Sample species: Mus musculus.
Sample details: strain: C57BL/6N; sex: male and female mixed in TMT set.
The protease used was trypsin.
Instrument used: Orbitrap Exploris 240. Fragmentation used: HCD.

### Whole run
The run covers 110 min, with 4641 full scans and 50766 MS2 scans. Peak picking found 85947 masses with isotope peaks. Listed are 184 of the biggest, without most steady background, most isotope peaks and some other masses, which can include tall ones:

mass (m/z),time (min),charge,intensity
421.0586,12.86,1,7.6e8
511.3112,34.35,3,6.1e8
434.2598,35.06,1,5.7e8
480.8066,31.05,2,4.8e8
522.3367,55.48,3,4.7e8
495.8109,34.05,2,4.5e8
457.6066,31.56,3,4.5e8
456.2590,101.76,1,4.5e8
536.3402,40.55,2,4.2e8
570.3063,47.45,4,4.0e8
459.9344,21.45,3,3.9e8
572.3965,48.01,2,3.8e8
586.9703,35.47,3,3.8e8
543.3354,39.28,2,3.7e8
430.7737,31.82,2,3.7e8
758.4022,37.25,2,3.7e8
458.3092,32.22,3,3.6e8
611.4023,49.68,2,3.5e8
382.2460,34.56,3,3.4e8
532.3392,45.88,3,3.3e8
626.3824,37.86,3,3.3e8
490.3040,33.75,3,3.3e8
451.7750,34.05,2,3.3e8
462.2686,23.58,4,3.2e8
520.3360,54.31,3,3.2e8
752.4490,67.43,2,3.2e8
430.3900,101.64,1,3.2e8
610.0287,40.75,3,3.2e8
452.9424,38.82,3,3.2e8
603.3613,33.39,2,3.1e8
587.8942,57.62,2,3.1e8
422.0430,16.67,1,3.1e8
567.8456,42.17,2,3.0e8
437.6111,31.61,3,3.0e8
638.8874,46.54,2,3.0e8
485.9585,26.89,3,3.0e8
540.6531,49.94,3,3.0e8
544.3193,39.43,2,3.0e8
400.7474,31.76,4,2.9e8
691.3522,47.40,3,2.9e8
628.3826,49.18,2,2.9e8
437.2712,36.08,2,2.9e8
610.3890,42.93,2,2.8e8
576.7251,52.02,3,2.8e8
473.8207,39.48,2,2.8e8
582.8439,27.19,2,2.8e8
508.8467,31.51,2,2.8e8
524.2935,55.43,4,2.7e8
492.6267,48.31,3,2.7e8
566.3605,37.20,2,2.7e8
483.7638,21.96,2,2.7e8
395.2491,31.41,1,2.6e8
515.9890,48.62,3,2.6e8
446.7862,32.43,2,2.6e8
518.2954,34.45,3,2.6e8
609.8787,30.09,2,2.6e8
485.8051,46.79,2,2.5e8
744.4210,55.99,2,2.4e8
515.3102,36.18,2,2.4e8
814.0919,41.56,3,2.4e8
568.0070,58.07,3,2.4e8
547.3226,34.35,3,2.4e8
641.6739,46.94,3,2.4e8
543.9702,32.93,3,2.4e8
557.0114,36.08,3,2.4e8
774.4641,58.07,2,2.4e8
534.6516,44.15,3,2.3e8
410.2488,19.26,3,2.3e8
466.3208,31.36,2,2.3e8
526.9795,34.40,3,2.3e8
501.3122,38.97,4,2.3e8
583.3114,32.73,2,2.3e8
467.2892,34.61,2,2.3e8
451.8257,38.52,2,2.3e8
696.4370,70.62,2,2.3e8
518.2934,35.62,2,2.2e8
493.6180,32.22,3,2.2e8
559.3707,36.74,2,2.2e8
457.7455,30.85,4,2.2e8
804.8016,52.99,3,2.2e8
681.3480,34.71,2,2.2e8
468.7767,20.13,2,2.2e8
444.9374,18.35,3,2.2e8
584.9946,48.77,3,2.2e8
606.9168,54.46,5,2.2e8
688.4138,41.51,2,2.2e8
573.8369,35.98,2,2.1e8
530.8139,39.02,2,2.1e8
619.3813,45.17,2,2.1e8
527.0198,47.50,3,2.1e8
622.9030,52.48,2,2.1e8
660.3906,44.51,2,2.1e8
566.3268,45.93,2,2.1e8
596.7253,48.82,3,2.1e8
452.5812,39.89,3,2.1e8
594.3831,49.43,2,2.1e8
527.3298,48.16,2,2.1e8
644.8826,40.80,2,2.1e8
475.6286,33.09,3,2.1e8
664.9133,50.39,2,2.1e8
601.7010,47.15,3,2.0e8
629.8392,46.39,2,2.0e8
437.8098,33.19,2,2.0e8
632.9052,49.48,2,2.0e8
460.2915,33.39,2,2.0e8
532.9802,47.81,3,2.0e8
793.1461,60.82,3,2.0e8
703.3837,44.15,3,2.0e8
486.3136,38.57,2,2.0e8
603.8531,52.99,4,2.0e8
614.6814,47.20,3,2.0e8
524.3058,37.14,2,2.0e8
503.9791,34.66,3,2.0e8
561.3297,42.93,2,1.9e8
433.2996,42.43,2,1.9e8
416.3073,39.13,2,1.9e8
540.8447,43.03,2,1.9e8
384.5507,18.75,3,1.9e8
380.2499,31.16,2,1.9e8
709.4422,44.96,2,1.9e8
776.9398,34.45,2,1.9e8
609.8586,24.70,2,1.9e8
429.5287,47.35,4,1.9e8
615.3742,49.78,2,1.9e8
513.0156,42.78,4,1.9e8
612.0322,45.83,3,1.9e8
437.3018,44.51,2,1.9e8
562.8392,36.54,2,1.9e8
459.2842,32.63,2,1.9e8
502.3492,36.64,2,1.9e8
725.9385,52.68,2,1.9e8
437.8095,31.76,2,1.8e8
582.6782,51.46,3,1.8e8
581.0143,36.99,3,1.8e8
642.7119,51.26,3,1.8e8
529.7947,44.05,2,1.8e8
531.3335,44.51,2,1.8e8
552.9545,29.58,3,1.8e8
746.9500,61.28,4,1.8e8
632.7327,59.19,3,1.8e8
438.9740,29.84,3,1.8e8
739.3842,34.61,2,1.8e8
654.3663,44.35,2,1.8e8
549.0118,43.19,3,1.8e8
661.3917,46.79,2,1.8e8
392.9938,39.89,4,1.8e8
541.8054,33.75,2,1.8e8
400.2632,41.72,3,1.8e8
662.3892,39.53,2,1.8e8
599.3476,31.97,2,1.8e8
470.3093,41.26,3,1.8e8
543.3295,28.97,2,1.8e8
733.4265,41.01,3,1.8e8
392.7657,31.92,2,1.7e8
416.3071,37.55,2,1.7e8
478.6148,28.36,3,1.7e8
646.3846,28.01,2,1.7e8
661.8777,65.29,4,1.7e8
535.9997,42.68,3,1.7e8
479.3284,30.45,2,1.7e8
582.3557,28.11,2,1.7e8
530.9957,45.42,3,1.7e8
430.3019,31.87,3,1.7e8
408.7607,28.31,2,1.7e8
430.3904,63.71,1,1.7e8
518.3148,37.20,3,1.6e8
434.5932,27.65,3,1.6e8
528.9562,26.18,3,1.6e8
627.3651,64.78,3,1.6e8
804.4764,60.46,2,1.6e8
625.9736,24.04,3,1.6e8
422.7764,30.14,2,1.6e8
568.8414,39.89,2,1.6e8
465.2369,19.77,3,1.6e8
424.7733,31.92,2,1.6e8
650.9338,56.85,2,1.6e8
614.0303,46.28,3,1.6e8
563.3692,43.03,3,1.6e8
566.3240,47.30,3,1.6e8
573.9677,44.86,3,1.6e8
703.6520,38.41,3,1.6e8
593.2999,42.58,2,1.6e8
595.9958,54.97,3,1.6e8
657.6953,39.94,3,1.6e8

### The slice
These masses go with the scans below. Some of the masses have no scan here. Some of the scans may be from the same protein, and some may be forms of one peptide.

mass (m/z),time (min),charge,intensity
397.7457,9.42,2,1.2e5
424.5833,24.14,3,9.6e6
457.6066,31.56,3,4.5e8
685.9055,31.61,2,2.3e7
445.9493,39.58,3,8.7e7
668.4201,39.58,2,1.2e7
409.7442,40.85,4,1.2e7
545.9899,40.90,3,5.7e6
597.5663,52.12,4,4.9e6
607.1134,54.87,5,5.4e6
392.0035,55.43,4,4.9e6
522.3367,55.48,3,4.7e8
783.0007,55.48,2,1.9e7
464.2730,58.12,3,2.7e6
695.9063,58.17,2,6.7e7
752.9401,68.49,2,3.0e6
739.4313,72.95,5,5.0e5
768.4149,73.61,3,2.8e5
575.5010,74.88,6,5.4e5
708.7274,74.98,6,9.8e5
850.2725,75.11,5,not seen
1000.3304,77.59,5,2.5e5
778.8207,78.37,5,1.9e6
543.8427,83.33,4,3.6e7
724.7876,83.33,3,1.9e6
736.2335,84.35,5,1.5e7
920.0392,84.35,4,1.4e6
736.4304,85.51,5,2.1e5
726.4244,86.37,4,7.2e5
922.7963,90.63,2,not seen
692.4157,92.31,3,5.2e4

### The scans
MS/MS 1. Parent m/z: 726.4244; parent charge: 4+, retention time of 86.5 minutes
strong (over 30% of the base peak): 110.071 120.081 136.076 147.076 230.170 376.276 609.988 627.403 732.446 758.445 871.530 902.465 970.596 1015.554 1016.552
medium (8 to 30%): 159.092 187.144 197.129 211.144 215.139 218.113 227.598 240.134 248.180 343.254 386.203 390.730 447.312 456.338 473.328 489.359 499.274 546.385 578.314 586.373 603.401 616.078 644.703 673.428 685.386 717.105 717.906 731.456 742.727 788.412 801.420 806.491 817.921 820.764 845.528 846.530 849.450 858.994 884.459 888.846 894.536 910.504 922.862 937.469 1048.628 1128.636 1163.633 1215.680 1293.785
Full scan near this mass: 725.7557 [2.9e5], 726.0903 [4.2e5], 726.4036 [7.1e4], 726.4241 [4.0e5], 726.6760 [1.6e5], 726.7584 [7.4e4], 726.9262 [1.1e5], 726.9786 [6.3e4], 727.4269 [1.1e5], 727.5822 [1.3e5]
Rank 1: (tmt)-LLGNMIVIVLGHHLGK(tmt)DFTPAAQ, near certain
Source protein: Hemoglobin subunit beta-1 (Hbb-b1, P02088) (or a close relative)
Ions assigned:
110.071	Imm-H
120.081	Imm-F
147.076	y1
218.113	y2
230.170	intact tag
240.134	int. PAA
343.254	b1
386.203	y4
456.338	b2
627.403	b4
758.445	b5
871.530	b6
910.504	y15^2
970.596	b7
1163.633	y9

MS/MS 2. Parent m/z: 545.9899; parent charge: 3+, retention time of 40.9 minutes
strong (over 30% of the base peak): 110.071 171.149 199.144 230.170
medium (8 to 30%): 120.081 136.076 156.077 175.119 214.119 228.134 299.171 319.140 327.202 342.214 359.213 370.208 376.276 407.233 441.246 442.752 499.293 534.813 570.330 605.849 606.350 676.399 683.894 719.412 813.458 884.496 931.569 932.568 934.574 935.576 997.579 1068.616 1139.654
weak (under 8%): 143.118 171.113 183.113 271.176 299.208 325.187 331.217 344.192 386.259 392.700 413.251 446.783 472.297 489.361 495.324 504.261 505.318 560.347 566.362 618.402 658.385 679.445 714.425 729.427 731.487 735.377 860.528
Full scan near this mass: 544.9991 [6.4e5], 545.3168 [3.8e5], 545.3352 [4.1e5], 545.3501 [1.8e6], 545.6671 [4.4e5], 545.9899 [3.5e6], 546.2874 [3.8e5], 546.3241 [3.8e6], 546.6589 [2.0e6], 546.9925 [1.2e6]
Rank 1: VVAGVAAALAHK(tmt)YH, near certain
Source protein: a variant or close relative of Hemoglobin subunit beta-1 (Hbb-b1, P02088)
Ions assigned:
110.071	Imm-H
136.076	Imm-Y
143.118	int. VA-CO
156.077	y1
171.113	int. VA
171.149	a2
199.144	b2
214.119	int. AAA
228.134	int. VAG
230.170	intact tag
299.171	int. AGVA
299.208	a4
319.140	y2
327.202	b4
407.233	y4^2
442.752	y5^2
495.324	int. HK(tmt)
499.293	y6^2
534.813	y7^2
566.362	int. AHK(tmt)
570.330	y8^2
605.849	y9^2
606.350	y9^2 iso1
658.385	y3-H2O
676.399	y3
679.445	int. LAHK(tmt)
683.894	y11^2
719.412	y12^2
729.427	int. AHK(tmt)Y
813.458	y4
884.496	y5
997.579	y6
1068.616	y7
1139.654	y8

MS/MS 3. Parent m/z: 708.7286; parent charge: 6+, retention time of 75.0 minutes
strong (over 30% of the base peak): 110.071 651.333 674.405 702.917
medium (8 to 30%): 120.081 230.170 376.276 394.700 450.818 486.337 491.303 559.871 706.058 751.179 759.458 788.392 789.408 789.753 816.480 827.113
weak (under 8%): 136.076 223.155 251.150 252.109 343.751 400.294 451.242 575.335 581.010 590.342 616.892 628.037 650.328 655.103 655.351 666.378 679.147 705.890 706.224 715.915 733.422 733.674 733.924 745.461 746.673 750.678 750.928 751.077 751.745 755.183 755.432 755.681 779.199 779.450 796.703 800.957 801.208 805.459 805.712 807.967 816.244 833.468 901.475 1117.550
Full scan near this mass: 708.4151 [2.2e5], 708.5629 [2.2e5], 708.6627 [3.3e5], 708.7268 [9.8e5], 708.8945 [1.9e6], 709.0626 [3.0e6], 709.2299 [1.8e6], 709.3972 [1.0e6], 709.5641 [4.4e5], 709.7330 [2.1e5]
Rank 1: (tmt)-K(tmt)VITAFNDGLNHLDSLK(tmt)GTFASLSELHC(cam)DK(tmt), near certain
Source protein: Hemoglobin subunit beta-1 (Hbb-b1, P02088) (or a close relative)
Ions assigned:
110.071	Imm-H
120.081	Imm-F
223.155	int. HL-CO
230.170	intact tag
251.150	int. HL
252.109	int. NH
343.751	b2^2
376.276	y1
394.700	y4^2
400.294	b3^2
450.818	b4^2
451.242	y5^2
486.337	b5^2
491.303	y2
559.871	b6^2
590.342	b12^3
616.892	b7^2
628.037	b13^3
650.328	y9-H2O^2
651.333	y3
666.378	b14^3
674.405	b8^2
702.917	b9^2
705.890	precursor-NH3^6
706.058	precursor-NH3^6 iso1
706.224	precursor-NH3^6 iso2
751.077	y16^3
759.458	b10^2
788.392	y4
807.967	b11-NH3^2
816.480	b11^2
827.113	y18^3
901.475	y5
1117.550	y7

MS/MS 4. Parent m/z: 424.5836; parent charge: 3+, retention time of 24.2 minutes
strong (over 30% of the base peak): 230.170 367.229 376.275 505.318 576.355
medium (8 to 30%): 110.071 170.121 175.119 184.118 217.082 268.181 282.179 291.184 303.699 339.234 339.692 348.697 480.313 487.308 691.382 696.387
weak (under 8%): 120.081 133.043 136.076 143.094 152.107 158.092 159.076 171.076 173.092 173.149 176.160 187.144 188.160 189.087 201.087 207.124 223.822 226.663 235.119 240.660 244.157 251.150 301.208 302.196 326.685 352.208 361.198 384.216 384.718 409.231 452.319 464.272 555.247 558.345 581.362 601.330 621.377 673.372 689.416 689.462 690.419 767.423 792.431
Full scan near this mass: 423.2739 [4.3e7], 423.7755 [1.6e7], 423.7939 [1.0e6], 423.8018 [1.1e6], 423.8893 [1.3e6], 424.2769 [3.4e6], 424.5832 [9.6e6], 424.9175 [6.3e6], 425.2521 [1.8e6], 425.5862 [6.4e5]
Rank 1: (tmt)-HLTDAEK(tmt), near certain
Source protein: Hemoglobin subunit beta-1 (Hbb-b1, P02088) (or a close relative)
Ions assigned:
110.071	Imm-H
173.092	int. AE-CO
184.118	b1^2
189.087	int. TD-CO
201.087	int. AE
217.082	int. TD
230.170	intact tag
240.660	b2^2
244.157	y2-H2O^2
282.179	b3-H2O^2
291.184	b3^2
339.234	a1
339.692	b4-H2O^2
348.697	b4^2
367.229	b1
376.275	y1
384.216	b5^2
452.319	a2
480.313	b2
487.308	y2-H2O
505.318	y2
558.345	y3-H2O
576.355	y3
581.362	b3
673.372	y4-H2O
691.382	y4
696.387	b4
767.423	b5
792.431	y5

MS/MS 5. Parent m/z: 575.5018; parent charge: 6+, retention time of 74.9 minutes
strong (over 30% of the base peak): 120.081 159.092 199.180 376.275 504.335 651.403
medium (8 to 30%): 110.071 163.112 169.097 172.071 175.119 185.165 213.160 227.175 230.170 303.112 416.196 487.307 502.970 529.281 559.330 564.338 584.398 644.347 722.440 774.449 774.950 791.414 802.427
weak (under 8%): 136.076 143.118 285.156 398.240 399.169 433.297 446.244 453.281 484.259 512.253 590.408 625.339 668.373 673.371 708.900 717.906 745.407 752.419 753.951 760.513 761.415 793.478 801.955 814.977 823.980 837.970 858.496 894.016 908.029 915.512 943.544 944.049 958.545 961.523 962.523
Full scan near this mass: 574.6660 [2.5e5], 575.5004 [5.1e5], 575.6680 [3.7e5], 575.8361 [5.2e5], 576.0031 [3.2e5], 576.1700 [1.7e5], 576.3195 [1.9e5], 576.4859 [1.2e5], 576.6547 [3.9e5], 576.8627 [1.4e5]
Rank 1: LLGNMIVIVLGHHLGK(tmt)DFTPAAQAAFQK(tmt), very likely
Source protein: Hemoglobin subunit beta-1 (Hbb-b1, P02088) (or a close relative)
Ions assigned:
110.071	Imm-H
120.081	Imm-F
169.097	int. PA
172.071	int. GN
185.165	int. IV-CO
199.180	a2
213.160	int. IV
227.175	b2
230.170	intact tag
285.156	int. LGN
303.112	int. GNM
376.275	y1
398.240	b4
416.196	int. LGNM
487.307	y2-NH3
504.335	y2
512.253	b5-NH3
529.281	b5
625.339	b6-NH3
651.403	y3
722.440	y4
793.478	y5

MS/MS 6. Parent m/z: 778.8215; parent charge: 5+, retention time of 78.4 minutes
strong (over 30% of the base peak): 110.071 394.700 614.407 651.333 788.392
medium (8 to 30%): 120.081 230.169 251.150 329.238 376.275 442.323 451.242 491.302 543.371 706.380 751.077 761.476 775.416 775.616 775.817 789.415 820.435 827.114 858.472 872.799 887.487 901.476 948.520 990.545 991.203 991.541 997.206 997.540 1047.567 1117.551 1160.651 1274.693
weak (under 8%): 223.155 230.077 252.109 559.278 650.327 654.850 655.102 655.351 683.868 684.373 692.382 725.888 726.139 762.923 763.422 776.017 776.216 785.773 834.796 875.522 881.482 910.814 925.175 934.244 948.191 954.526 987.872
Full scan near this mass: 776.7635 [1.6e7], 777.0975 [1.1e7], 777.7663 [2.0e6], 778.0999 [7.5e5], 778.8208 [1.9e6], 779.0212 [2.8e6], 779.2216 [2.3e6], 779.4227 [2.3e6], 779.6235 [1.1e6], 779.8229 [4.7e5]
Relative to scan 3, the neutral mass is about 357.26 Da lighter. Shared peaks include scan 3's y3, y4, y4^2, y5, y5^2, y7, y16^3 and y18^3.
Rank 1: (tmt)-VITAFNDGLNHLDSLK(tmt)GTFASLSELHC(cam)DK(tmt), near certain
Source protein: Hemoglobin subunit beta-1 (Hbb-b1, P02088) (or a close relative)
Ions assigned:
110.071	Imm-H
120.081	Imm-F
223.155	int. HL-CO
230.077	int. ND
230.169	intact tag
251.150	int. HL
252.109	int. NH
329.238	b1
376.275	y1
394.700	y4^2
442.323	b2
451.242	y5^2
491.302	y2
543.371	b3
559.278	y7^2
614.407	b4
650.327	y9-H2O^2
651.333	y3
684.373	y14^3
706.380	b11^2
751.077	y16^3
761.476	b5
762.923	b12^2
763.422	b12^2 iso1
775.416	precursor-NH3^5
775.616	precursor-NH3^5 iso1
775.817	precursor-NH3^5 iso2
776.017	precursor-NH3^5 iso3
785.773	b18^3
788.392	y4
789.415	y17^3
820.435	b13^2
827.114	y18^3
834.796	b19^3
858.472	b20^3
872.799	y19^3
875.522	b6
887.487	b21^3
901.476	y5
910.814	y20^3
925.175	b22^3
990.545	b7
991.541	b7 iso1
997.206	b24^3
997.540	b24^3 iso1
1047.567	b8
1117.551	y7
1160.651	b9
1274.693	b10

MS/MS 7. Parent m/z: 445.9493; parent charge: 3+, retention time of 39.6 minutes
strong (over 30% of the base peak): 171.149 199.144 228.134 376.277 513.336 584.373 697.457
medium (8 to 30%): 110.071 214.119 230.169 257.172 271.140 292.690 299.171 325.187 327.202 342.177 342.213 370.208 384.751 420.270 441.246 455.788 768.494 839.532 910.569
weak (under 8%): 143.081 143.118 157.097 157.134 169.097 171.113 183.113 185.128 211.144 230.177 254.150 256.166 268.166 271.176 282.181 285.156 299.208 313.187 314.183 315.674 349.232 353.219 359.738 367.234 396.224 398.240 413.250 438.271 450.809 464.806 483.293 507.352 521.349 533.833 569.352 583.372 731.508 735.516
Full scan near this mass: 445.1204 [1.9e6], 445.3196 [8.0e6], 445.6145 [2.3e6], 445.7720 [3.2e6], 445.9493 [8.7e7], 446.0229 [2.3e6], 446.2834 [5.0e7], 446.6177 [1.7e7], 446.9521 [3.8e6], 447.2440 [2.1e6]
Relative to scan 2, this peptide measures about 300.12 Da lighter. Recurring here: scan 2's b2 and b4. Moved by the same mass, divided by the ion's charge: that scan's y3 to 376.277 (y1 here), y4 to 513.336 (y2 here), y4^2 to 257.172 (y2^2 here), y5 to 584.373 (y3 here), y5^2 to 292.690 (y3^2 here).
Rank 1: VVAGVAAALAHK(tmt), near certain
Source protein: a variant or close relative of Hemoglobin subunit beta-1 (Hbb-b1, P02088)
Ions assigned:
110.071	Imm-H
143.081	int. AA
143.118	int. VA-CO
157.097	int. GV
157.134	int. AL-CO
171.113	int. VA
171.149	a2
185.128	int. AL
199.144	b2
214.119	int. AAA
228.134	int. VAG
230.169	intact tag
256.166	int. AAL
257.172	y2^2
292.690	y3^2
299.171	int. AGVA
299.208	a4
313.187	int. VAAA
327.202	b4
349.232	y4^2
376.277	y1
384.751	y5^2
420.270	y6^2
455.788	y7^2
513.336	y2
533.833	y9^2
569.352	y10^2
584.373	y3
697.457	y4
768.494	y5
839.532	y6
910.569	y7

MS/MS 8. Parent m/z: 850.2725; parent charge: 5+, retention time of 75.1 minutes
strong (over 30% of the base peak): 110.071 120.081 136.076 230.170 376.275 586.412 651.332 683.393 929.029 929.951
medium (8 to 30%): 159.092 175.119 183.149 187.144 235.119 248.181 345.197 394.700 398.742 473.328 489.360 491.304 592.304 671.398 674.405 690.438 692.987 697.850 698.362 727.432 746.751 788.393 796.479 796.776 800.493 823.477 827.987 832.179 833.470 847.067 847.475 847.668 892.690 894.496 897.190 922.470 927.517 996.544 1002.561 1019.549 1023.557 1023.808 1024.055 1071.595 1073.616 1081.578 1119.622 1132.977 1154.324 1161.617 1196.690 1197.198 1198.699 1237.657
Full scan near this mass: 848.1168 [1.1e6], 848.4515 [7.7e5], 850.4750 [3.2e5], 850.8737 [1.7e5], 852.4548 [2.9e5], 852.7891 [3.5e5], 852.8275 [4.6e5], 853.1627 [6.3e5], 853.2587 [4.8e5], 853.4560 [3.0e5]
Same neutral mass as scan 3, in a different charge state and at about the same time. Shared peaks include that scan's b8^2, y1, y2, y3, y4 and y4^2.
Rank 1: (tmt)-K(tmt)VITAFNDGLNHLDSLK(tmt)GTFASLSELHC(cam)DK(tmt), toss-up
Source protein: Hemoglobin subunit beta-1 (Hbb-b1, P02088) (or a close relative), if the peptide is right
Ions assigned:
110.071	Imm-H
120.081	Imm-F
230.170	intact tag
376.275	y1
394.700	y4^2
491.304	y2
651.332	y3
674.405	b8^2
788.393	y4

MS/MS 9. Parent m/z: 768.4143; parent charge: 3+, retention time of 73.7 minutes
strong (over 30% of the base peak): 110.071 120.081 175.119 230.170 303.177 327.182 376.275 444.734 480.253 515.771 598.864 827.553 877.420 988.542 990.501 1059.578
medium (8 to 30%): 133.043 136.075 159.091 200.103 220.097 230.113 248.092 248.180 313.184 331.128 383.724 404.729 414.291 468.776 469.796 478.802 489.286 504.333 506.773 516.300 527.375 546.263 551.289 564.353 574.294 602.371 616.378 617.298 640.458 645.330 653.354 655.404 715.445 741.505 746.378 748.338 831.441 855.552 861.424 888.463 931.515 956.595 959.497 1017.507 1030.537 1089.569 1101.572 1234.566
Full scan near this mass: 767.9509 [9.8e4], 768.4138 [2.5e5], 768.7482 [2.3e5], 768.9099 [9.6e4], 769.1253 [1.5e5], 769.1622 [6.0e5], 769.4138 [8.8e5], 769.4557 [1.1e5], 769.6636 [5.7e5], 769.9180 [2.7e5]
Rank 1: (tmt)-ALLLTNTLGC(cam)GVLMAAGDGAR, very likely
Source protein: Mpv17-like protein 2 (Mpv17l2, Q8VIK2)
Ions assigned:
133.043	Imm-C(cam)
175.119	y1
230.170	intact tag
303.177	y3
414.291	b2
527.375	b3
546.263	y6
617.298	y7
640.458	b4
741.505	b5
748.338	y8
827.553	a6
855.552	b6
861.424	y9
956.595	b7
1017.507	y11
1234.566	y13

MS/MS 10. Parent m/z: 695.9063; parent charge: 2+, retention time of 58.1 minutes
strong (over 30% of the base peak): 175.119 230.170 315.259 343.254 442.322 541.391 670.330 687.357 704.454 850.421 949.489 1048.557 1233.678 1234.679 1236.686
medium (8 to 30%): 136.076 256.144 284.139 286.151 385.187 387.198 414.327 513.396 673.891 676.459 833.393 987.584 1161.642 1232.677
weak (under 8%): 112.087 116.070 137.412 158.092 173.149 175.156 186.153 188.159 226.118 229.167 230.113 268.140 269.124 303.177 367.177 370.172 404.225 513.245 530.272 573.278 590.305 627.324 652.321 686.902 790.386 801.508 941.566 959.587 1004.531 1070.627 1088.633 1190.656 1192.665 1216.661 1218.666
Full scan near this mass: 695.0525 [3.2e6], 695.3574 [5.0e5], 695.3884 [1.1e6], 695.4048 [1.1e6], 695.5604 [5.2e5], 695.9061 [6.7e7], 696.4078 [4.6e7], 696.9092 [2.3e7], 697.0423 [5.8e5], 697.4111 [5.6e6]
Rank 1: (tmt)-LVVYPWTQR, near certain
Source protein: Hemoglobin subunit beta-1 (Hbb-b1, P02088) (or a close relative)
Ions assigned:
112.087	Imm-R-NH3
136.076	Imm-Y
158.092	y1-NH3
175.119	y1
230.113	int. TQ
230.170	intact tag
256.144	int. PW-CO
284.139	int. PW
286.151	y2-NH3
303.177	y2
315.259	a1
343.254	b1
367.177	int. PWT-H2O
385.187	int. PWT
387.198	y3-NH3
404.225	y3
414.327	a2
442.322	b2
513.245	int. PWTQ
513.396	a3
541.391	b3
573.278	y4-NH3
590.305	y4
670.330	y5-NH3
676.459	a4
686.902	precursor-H2O^2
687.357	y5
704.454	b4
801.508	b5
833.393	y6-NH3
850.421	y6
949.489	y7
959.587	a6
987.584	b6
1048.557	y8
1070.627	b7-H2O
1088.633	b7

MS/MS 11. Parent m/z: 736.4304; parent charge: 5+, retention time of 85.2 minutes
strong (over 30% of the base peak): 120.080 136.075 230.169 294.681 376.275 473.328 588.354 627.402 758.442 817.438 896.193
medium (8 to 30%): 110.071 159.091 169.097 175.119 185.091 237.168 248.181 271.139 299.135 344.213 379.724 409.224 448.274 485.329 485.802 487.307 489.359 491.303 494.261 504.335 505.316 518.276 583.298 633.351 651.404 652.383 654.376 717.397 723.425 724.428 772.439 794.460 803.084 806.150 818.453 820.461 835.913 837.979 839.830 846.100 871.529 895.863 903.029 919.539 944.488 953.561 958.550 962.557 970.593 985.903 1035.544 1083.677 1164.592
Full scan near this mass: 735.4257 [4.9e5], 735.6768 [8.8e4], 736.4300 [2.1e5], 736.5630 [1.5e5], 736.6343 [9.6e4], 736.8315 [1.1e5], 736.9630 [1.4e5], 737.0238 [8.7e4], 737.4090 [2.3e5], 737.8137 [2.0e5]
Compared with scan 1, this peptide measures about 775.45 Da heavier. Shared peaks include scan 1's b4, b5, b6 and b7.
Rank 1: (tmt)-LLGNMIVIVLGHHLGK(tmt)DFTPAAQAAFQ(deam)K(tmt), very likely
Source protein: Hemoglobin subunit beta-1 (Hbb-b1, P02088) (or a close relative)
Ions assigned:
110.071	Imm-H
120.080	Imm-F
230.169	intact tag
271.139	int. AAQ
376.275	y1
487.307	y2-H2O
505.316	y2
627.402	b4
652.383	y3
723.425	y4
758.442	b5
794.460	y5
806.150	b18^3
839.830	b19^3
871.529	b6
895.863	b21^3
896.193	b21^3 iso1
919.539	b22^3
953.561	b7-NH3
970.593	b7
985.903	b24^3
1083.677	b8

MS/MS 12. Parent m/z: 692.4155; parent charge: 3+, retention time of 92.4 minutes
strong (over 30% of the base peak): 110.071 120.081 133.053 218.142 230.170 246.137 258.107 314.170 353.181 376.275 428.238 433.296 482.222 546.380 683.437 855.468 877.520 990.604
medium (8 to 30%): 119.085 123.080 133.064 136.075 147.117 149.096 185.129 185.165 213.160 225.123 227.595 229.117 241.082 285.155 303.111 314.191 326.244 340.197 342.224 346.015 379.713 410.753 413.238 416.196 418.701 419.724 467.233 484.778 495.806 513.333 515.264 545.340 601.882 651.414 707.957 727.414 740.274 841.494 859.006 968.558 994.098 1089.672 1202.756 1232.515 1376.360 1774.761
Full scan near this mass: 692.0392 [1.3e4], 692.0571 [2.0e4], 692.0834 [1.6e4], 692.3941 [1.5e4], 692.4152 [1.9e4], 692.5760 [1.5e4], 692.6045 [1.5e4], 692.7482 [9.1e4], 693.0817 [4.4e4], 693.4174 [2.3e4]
Rank 1: (tmt)-LGNM(ox)IVIVLGHHLGK(tmt), very likely
Source protein: Hemoglobin subunit beta-1 (Hbb-b1, P02088) (or a close relative)
Ions assigned:
110.071	Imm-H
230.170	intact tag
326.244	int. IVI
342.224	y4^2
376.275	y1
410.753	y5^2
433.296	y2
495.806	y7^2
545.340	y8^2
546.380	y3
601.882	y9^2
651.414	y10^2
683.437	y4
707.957	y11^2
841.494	b14-H2O^2
877.520	y6
990.604	y7
1089.672	y8
1202.756	y9

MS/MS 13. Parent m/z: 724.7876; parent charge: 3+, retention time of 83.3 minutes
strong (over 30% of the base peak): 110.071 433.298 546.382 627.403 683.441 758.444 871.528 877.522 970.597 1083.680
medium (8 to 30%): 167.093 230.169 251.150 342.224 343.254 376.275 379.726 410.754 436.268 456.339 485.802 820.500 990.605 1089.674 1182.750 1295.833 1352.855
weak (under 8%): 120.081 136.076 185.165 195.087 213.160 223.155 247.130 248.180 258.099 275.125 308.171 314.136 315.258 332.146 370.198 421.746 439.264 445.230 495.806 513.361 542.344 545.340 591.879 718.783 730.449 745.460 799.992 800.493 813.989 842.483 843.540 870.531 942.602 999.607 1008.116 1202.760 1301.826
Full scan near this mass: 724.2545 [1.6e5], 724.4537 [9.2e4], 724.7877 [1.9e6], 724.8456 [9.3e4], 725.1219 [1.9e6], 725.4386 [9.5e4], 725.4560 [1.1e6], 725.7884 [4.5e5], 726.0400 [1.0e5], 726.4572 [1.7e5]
Against scan 1, the neutral mass is about 730.33 Da lighter. The peaks in common include scan 1's b1, b2, b4, b5, b6 and b7. Moved by the same mass, divided by the ion's charge: that scan's y9 to 433.298 (y2 here), y15^2 to 545.340 (y8^2 here).
Rank 1: (tmt)-LLGNMIVIVLGHHLGK(tmt), near certain
Source protein: Hemoglobin subunit beta-1 (Hbb-b1, P02088) (or a close relative)
Ions assigned:
110.071	Imm-H
167.093	int. GH-CO
185.165	int. IV-CO
195.087	int. GH
213.160	int. IV
223.155	int. HL-CO
230.169	intact tag
247.130	int. HH-CO
251.150	int. HL
275.125	int. HH
308.171	int. LGH
315.258	a1
332.146	int. GHH
342.224	y4^2
343.254	b1
376.275	y1
410.754	y5^2
433.298	y2
439.264	y6^2
445.230	int. LGHH
456.339	b2
495.806	y7^2
513.361	b3
545.340	y8^2
546.382	y3
627.403	b4
683.441	y4
718.783	precursor-H2O^3
730.449	a5
745.460	b12^2
758.444	b5
813.989	b13^2
820.500	y5
870.531	b14^2
871.528	b6
877.522	y6
942.602	a7
970.597	b7
990.605	y7
1083.680	b8
1089.674	y8
1182.750	b9
1202.760	y9
1295.833	b10
1301.826	y10
1352.855	b11

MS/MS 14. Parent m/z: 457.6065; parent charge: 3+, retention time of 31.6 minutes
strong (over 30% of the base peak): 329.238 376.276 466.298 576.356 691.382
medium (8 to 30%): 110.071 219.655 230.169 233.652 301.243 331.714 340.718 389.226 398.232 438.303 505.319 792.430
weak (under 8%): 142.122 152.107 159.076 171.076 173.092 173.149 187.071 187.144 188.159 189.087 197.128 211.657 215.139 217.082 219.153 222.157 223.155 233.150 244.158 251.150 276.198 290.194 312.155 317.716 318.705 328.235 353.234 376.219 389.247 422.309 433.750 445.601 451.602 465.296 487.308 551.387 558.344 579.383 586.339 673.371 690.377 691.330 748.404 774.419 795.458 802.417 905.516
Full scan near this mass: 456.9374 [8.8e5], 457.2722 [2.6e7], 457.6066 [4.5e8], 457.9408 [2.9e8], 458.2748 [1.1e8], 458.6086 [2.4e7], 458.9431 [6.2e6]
Against scan 4, the neutral mass is about 99.07 Da heavier. Recurring here: that scan's y1, y2, y3, y4 and y5. Moved by the same mass, divided by the ion's charge: scan 4's b1 to 466.298 (b2 here), b1^2 to 233.652 (b2^2 here), b2 to 579.383 (b3 here), b2^2 to 290.194 (b3^2 here), b3^2 to 340.718 (b4^2 here).
Rank 1: (tmt)-VHLTDAEK(tmt), near certain
Source protein: Hemoglobin subunit beta-1 (Hbb-b1, P02088) (or a close relative)
Ions assigned:
110.071	Imm-H
159.076	int. DA-CO
187.071	int. DA
187.144	int. LT-CO
189.087	int. TD-CO
197.128	int. LT-H2O
215.139	int. LT
217.082	int. TD
223.155	int. HL-CO
230.169	intact tag
233.652	b2^2
244.158	y2-H2O^2
251.150	int. HL
290.194	b3^2
301.243	a1
329.238	b1
331.714	b4-H2O^2
340.718	b4^2
376.276	y1
389.226	b5-H2O^2
398.232	b5^2
433.750	b6^2
438.303	a2
451.602	precursor-H2O^3
466.298	b2
487.308	y2-H2O
505.319	y2
551.387	a3
558.344	y3-H2O
576.356	y3
579.383	b3
673.371	y4-H2O
691.382	y4
774.419	y5-H2O
792.430	y5
795.458	b5
905.516	y6

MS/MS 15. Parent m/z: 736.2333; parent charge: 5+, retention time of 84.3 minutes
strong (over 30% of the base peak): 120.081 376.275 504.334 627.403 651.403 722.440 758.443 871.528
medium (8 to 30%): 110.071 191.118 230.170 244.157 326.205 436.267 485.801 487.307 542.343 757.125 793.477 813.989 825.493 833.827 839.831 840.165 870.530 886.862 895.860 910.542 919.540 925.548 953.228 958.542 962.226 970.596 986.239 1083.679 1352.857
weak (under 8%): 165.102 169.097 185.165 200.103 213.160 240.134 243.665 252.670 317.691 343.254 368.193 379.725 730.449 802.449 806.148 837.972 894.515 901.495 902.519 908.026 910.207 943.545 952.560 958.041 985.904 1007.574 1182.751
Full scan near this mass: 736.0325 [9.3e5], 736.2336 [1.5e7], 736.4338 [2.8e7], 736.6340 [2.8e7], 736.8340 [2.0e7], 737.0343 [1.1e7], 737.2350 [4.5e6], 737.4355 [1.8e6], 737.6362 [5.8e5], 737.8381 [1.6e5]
Against scan 5, the neutral mass is about 229.16 Da heavier. The peaks in common include that scan's y1, y2, y3, y4 and y5. Moved by the same mass: that scan's b4 to 627.403, b5 to 758.443.
Rank 1: (tmt)-LLGNMIVIVLGHHLGK(tmt)DFTPAAQAAFQK(tmt), near certain
Source protein: Hemoglobin subunit beta-1 (Hbb-b1, P02088) (or a close relative)
Ions assigned:
110.071	Imm-H
120.081	Imm-F
169.097	int. PA
185.165	int. IV-CO
200.103	int. AQ
213.160	int. IV
230.170	intact tag
240.134	int. PAA
244.157	y2-NH3^2
252.670	y2^2
317.691	y3-NH3^2
326.205	y3^2
343.254	b1
368.193	int. PAAQ
376.275	y1
487.307	y2-NH3
504.334	y2
627.403	b4
651.403	y3
722.440	y4
730.449	a5
757.125	b17^3
758.443	b5
793.477	y5
806.148	b18^3
813.989	b13^2
839.831	b19^3
840.165	b19^3 iso1
870.530	b14^2
871.528	b6
895.860	b21^3
919.540	b22^3
962.226	b23^3
970.596	b7
985.904	b24^3
986.239	b24^3 iso1
1083.679	b8
1182.751	b9
1352.857	b11

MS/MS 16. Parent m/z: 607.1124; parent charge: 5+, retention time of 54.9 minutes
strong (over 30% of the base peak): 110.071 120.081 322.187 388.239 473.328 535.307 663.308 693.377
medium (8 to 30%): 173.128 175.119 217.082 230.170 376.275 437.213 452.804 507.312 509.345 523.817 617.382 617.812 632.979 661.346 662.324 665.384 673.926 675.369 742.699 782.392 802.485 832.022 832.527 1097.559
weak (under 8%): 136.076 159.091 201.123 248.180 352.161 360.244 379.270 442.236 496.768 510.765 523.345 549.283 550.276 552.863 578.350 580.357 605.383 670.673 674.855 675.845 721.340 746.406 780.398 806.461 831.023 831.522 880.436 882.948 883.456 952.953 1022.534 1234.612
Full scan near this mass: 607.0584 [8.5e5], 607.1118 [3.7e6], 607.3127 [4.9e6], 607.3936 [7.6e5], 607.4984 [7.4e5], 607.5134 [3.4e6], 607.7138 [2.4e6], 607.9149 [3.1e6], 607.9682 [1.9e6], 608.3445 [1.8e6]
Rank 1: (tmt)-GTFASLSELHC(cam)DK(tmt)LHVDPEN(deam)FR, near certain
Source protein: Hemoglobin subunit beta-1 (Hbb-b1, P02088) (or a close relative)
Ions assigned:
110.071	Imm-H
120.081	Imm-F
173.128	int. SL-CO
175.119	y1
201.123	int. SL
217.082	int. SE
230.170	intact tag
322.187	y2
352.161	int. HVD
360.244	a2
388.239	b2
437.213	y3
507.312	a3
535.307	b3
632.979	y13^3
663.308	y5
665.384	a5
670.673	y14^3
675.369	b5-H2O
693.377	b5
742.699	y16^3
746.406	int. C(cam)DK(tmt)L
780.398	y17^3
806.461	b6
880.436	y12^2
1022.534	b8

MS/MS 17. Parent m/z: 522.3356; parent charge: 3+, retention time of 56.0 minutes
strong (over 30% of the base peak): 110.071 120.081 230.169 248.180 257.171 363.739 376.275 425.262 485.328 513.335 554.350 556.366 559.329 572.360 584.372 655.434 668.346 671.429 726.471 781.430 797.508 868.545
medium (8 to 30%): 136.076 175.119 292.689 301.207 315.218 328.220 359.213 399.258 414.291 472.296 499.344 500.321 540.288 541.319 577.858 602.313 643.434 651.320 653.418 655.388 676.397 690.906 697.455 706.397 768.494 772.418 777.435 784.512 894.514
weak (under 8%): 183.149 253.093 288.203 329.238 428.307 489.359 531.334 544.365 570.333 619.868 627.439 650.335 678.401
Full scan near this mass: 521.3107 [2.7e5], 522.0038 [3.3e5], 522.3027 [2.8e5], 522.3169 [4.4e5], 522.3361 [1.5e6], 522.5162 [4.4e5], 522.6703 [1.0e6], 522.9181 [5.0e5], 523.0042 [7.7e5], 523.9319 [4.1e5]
Against scan 7, the neutral mass is about 229.16 Da heavier. Recurring here: scan 7's y1, y2, y2^2, y3, y3^2, y4 and y5. Shifted by that mass: that scan's b2 to 428.307, b4 to 556.366.
Rank 1: (tmt)-VVAGVAAALAHK(tmt), near certain
Source protein: a variant or close relative of Hemoglobin subunit beta-1 (Hbb-b1, P02088)
Ions assigned:
110.071	Imm-H
230.169	intact tag
257.171	y2^2
292.689	y3^2
329.238	b1
376.275	y1
428.307	b2
499.344	b3
513.335	y2
556.366	b4
584.372	y3
627.439	a5
655.434	b5
697.455	y4
726.471	b6
768.494	y5
797.508	b7
868.545	b8

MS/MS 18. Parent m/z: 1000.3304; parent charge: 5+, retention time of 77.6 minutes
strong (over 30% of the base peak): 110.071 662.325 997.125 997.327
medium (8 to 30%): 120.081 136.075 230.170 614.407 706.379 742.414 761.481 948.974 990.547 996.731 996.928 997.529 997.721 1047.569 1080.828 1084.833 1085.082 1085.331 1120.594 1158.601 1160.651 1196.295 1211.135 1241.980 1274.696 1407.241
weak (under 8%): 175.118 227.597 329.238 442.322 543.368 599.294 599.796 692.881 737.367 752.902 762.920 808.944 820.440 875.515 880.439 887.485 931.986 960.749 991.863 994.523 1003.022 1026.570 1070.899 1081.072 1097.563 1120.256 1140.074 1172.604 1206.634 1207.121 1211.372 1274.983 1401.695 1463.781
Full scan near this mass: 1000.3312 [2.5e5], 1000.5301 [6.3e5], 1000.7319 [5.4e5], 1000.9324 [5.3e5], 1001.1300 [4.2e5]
Relative to scan 6, this peptide measures about 1107.54 Da heavier. Recurring here: scan 6's b7, b8, b9, b10, b11^2, b12^2, b13^2 and b21^3. Shifted by that mass, divided by the ion's charge: that scan's y16^3 to 1120.256 (y25^3 here), y17^3 to 1158.601 (y26^3 here), y18^3 to 1196.295 (y27^3 here), y19^3 to 1241.980 (y28^3 here).
Rank 1: (tmt)-VITAFNDGLNHLDSLK(tmt)GTFASLSELHC(cam)DK(tmt)LHVDPENFR, very likely
Source protein: Hemoglobin subunit beta-1 (Hbb-b1, P02088) (or a close relative)
Ions assigned:
110.071	Imm-H
120.081	Imm-F
175.118	y1
230.170	intact tag
329.238	b1
442.322	b2
543.368	b3
614.407	b4
662.325	y5
706.379	b11^2
742.414	y10^2
761.481	b5
762.920	b12^2
820.440	b13^2
875.515	b6
887.485	b21^3
990.547	b7
996.731	precursor-H2O^5
996.928	precursor-NH3^5
997.125	precursor-NH3^5 iso1
997.327	precursor-NH3^5 iso2
997.529	precursor-NH3^5 iso3
1047.569	b8
1120.256	y25^3
1120.594	y25^3 iso1
1158.601	y26^3
1160.651	b9
1196.295	y27^3
1241.980	y28^3
1274.696	b10

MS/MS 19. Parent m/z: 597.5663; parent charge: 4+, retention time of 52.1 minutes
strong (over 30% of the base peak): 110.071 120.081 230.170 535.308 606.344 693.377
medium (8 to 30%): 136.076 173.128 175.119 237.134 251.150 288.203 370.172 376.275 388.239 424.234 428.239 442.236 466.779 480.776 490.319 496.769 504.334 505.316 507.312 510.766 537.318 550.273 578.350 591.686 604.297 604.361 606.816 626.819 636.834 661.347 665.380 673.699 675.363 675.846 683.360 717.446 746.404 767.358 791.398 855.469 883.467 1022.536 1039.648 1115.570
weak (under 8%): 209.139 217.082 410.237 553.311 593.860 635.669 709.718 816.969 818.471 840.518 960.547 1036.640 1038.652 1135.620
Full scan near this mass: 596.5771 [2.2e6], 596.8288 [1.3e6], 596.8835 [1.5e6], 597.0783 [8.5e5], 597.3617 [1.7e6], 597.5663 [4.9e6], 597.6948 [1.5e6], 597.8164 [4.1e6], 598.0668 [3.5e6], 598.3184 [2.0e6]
Relative to scan 16, the neutral mass is about 644.29 Da lighter. Shared peaks include that scan's b2, b3, b5 and b8.
Rank 1: (tmt)-GTFASLSELHC(cam)DK(tmt)LHVD, near certain
Source protein: Hemoglobin subunit beta-1 (Hbb-b1, P02088) (or a close relative)
Ions assigned:
110.071	Imm-H
120.081	Imm-F
209.139	int. HV-CO
217.082	int. SE
230.170	intact tag
237.134	int. HV
251.150	int. LH
370.172	y3
388.239	b2
507.312	a3
535.308	b3
578.350	a4
606.344	b4
626.819	y8^2
635.669	b13^3
665.380	a5
675.363	b5-H2O
683.360	y9^2
693.377	b5
746.404	int. C(cam)DK(tmt)L
791.398	y11^2
840.518	y5
1022.536	b8
1115.570	y7
1135.620	b9

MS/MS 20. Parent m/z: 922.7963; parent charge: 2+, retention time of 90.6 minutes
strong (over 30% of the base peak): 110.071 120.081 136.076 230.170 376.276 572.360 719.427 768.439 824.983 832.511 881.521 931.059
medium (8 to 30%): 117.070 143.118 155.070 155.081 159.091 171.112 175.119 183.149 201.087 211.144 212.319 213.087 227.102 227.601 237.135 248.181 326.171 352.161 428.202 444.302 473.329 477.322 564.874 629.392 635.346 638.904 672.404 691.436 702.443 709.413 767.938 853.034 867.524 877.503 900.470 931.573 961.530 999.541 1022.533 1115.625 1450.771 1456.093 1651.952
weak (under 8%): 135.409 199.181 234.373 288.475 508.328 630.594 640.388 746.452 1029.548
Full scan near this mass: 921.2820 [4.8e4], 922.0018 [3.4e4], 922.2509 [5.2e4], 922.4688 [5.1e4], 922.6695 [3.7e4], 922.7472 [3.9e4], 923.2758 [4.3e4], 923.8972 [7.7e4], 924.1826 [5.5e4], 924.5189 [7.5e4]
Rank 1: no confident match

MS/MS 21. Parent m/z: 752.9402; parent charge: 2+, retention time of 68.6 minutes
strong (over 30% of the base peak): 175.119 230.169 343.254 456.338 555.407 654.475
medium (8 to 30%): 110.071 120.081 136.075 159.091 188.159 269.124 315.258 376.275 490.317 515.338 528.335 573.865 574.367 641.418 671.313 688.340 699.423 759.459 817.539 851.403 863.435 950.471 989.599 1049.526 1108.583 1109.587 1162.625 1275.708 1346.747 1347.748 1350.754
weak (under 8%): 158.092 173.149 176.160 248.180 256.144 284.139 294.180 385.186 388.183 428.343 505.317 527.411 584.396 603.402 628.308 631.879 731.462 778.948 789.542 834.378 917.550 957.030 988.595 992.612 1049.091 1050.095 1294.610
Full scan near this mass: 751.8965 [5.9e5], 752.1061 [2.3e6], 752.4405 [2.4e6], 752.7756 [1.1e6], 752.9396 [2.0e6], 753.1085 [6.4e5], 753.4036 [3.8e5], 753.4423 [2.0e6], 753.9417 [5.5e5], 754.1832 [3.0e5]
Relative to scan 10, this peptide measures about 114.07 Da heavier. Shared peaks include that scan's b1 and y1. Shifted by that mass: scan 10's y8 to 1162.625 (y9 here).
Rank 1: (tmt)-LLVVYPWTQ(deam)R, near certain
Source protein: Hemoglobin subunit beta-1 (Hbb-b1, P02088) (or a close relative)
Ions assigned:
136.075	Imm-Y
158.092	y1-NH3
159.091	Imm-W
175.119	y1
230.169	intact tag
256.144	int. PW-CO
284.139	int. PW
315.258	a1
343.254	b1
385.186	int. PWT
388.183	y3-NH3
428.343	a2
456.338	b2
527.411	a3
555.407	b3
654.475	b4
671.313	y5-NH3
688.340	y5
789.542	a5
817.539	b5
834.378	y6-NH3
851.403	y6
950.471	y7
1162.625	y9

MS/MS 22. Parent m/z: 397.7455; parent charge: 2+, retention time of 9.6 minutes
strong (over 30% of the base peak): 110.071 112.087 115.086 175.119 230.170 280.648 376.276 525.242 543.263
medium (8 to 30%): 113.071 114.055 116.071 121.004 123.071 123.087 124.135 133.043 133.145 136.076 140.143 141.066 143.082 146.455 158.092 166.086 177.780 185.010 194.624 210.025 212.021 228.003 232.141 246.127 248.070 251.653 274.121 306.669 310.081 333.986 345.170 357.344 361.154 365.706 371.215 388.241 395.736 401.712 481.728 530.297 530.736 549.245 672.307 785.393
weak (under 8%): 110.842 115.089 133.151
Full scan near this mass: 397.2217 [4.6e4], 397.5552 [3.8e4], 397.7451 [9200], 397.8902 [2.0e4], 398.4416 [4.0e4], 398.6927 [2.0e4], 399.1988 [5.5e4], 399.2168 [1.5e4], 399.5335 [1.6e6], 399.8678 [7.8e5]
Rank 1: unassigned

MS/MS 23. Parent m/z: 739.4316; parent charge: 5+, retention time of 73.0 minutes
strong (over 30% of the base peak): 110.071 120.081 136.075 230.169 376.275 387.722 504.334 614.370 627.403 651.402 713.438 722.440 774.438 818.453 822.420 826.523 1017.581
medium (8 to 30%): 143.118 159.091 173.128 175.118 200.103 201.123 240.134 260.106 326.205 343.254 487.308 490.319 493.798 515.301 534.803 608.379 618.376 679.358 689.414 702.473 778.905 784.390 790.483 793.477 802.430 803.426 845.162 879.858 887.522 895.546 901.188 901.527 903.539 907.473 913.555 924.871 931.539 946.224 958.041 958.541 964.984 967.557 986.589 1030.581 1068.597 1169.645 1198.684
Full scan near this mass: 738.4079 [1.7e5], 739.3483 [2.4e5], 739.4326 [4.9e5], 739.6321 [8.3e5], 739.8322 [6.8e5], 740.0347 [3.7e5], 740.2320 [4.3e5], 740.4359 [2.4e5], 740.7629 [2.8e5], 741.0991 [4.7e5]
Against scan 15, this peptide measures about 15.99 Da heavier. Recurring here: that scan's b1, b4, y1, y2, y3, y3^2, y4 and y5. Shifted by that mass, divided by the ion's charge: that scan's b5 to 774.438, b6 to 887.522, b7 to 986.589, b19^3 to 845.162, b21^3 to 901.188.
Rank 1: (tmt)-LLGNM(ox)IVIVLGHHLGK(tmt)DFTPAAQAAFQK(tmt), very likely
Source protein: Hemoglobin subunit beta-1 (Hbb-b1, P02088) (or a close relative)
Ions assigned:
110.071	Imm-H
120.081	Imm-F
200.103	int. AQ
230.169	intact tag
240.134	int. PAA
326.205	y3^2
343.254	b1
376.275	y1
487.308	y2-NH3
504.334	y2
627.403	b4
651.402	y3
722.440	y4
774.438	b5
793.477	y5
845.162	b19^3
887.522	b6
901.188	b21^3
901.527	b21^3 iso1
924.871	b22^3
967.557	b23^3
986.589	b7
1017.581	y15-NH3^2
Likely interfering peptide: (tmt)-IGDVVLSIDGISAQGMTHLEAQNK(tmt)/4 at m/z 739.41, with y2 490.319, b3 515.301, b4 614.370, y3 618.376, y4 689.414, b5 713.438, y5 818.453, b6 826.523, b7 913.555, y6 931.539, y7 1068.597, y8 1169.645, b10 1198.684

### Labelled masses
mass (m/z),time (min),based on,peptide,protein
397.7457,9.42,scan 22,unassigned,-
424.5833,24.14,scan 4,(tmt)-HLTDAEK(tmt),Hbb-b1 (or a close relative)
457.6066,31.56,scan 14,(tmt)-VHLTDAEK(tmt),Hbb-b1 (or a close relative)
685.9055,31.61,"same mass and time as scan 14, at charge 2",(tmt)-VHLTDAEK(tmt),Hbb-b1 (or a close relative)
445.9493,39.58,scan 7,VVAGVAAALAHK(tmt),a variant or close relative of Hbb-b1
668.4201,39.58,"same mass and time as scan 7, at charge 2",VVAGVAAALAHK(tmt),a variant or close relative of Hbb-b1
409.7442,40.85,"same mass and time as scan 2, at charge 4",VVAGVAAALAHK(tmt)YH,a variant or close relative of Hbb-b1
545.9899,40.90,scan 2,VVAGVAAALAHK(tmt)YH,a variant or close relative of Hbb-b1
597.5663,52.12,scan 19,(tmt)-GTFASLSELHC(cam)DK(tmt)LHVD,Hbb-b1 (or a close relative)
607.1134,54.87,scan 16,(tmt)-GTFASLSELHC(cam)DK(tmt)LHVDPEN(deam)FR,Hbb-b1 (or a close relative)
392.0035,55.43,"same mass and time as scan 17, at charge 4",(tmt)-VVAGVAAALAHK(tmt),a variant or close relative of Hbb-b1
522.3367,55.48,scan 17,(tmt)-VVAGVAAALAHK(tmt),a variant or close relative of Hbb-b1
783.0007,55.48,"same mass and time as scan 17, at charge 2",(tmt)-VVAGVAAALAHK(tmt),a variant or close relative of Hbb-b1
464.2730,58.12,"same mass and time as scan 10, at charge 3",(tmt)-LVVYPWTQR,Hbb-b1 (or a close relative)
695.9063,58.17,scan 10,(tmt)-LVVYPWTQR,Hbb-b1 (or a close relative)
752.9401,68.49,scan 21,(tmt)-LLVVYPWTQ(deam)R,Hbb-b1 (or a close relative)
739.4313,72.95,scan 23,(tmt)-LLGNM(ox)IVIVLGHHLGK(tmt)DFTPAAQAAFQK(tmt),Hbb-b1 (or a close relative)
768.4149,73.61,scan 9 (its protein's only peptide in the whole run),(tmt)-ALLLTNTLGC(cam)GVLMAAGDGAR,Mpv17l2 (rests on one peptide)
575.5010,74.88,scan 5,LLGNMIVIVLGHHLGK(tmt)DFTPAAQAAFQK(tmt),Hbb-b1 (or a close relative)
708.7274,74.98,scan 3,(tmt)-K(tmt)VITAFNDGLNHLDSLK(tmt)GTFASLSELHC(cam)DK(tmt),Hbb-b1 (or a close relative)
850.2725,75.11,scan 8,(tmt)-K(tmt)VITAFNDGLNHLDSLK(tmt)GTFASLSELHC(cam)DK(tmt) (uncertain),"Hbb-b1 (or a close relative), if the peptide is right"
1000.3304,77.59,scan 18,(tmt)-VITAFNDGLNHLDSLK(tmt)GTFASLSELHC(cam)DK(tmt)LHVDPENFR,Hbb-b1 (or a close relative)
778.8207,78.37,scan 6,(tmt)-VITAFNDGLNHLDSLK(tmt)GTFASLSELHC(cam)DK(tmt),Hbb-b1 (or a close relative)
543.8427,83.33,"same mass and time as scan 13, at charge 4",(tmt)-LLGNMIVIVLGHHLGK(tmt),Hbb-b1 (or a close relative)
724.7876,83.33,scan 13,(tmt)-LLGNMIVIVLGHHLGK(tmt),Hbb-b1 (or a close relative)
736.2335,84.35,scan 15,(tmt)-LLGNMIVIVLGHHLGK(tmt)DFTPAAQAAFQK(tmt),Hbb-b1 (or a close relative)
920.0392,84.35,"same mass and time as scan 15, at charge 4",(tmt)-LLGNMIVIVLGHHLGK(tmt)DFTPAAQAAFQK(tmt),Hbb-b1 (or a close relative)
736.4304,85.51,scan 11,(tmt)-LLGNMIVIVLGHHLGK(tmt)DFTPAAQAAFQ(deam)K(tmt),Hbb-b1 (or a close relative)
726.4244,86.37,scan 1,(tmt)-LLGNMIVIVLGHHLGK(tmt)DFTPAAQ,Hbb-b1 (or a close relative)
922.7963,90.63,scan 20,unassigned,-
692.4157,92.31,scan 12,(tmt)-LGNM(ox)IVIVLGHHLGK(tmt),Hbb-b1 (or a close relative)

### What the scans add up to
- Scans 1, 2, 3, 4, 5, 6, 7, 10, 11, 12, 13, 14, 15, 16, 17, 18, 19, 21 and 23: 15 peptides of Hemoglobin subunit beta-1 (Hbb-b1, P02088) or of its close relatives. Scan 8 may belong here too.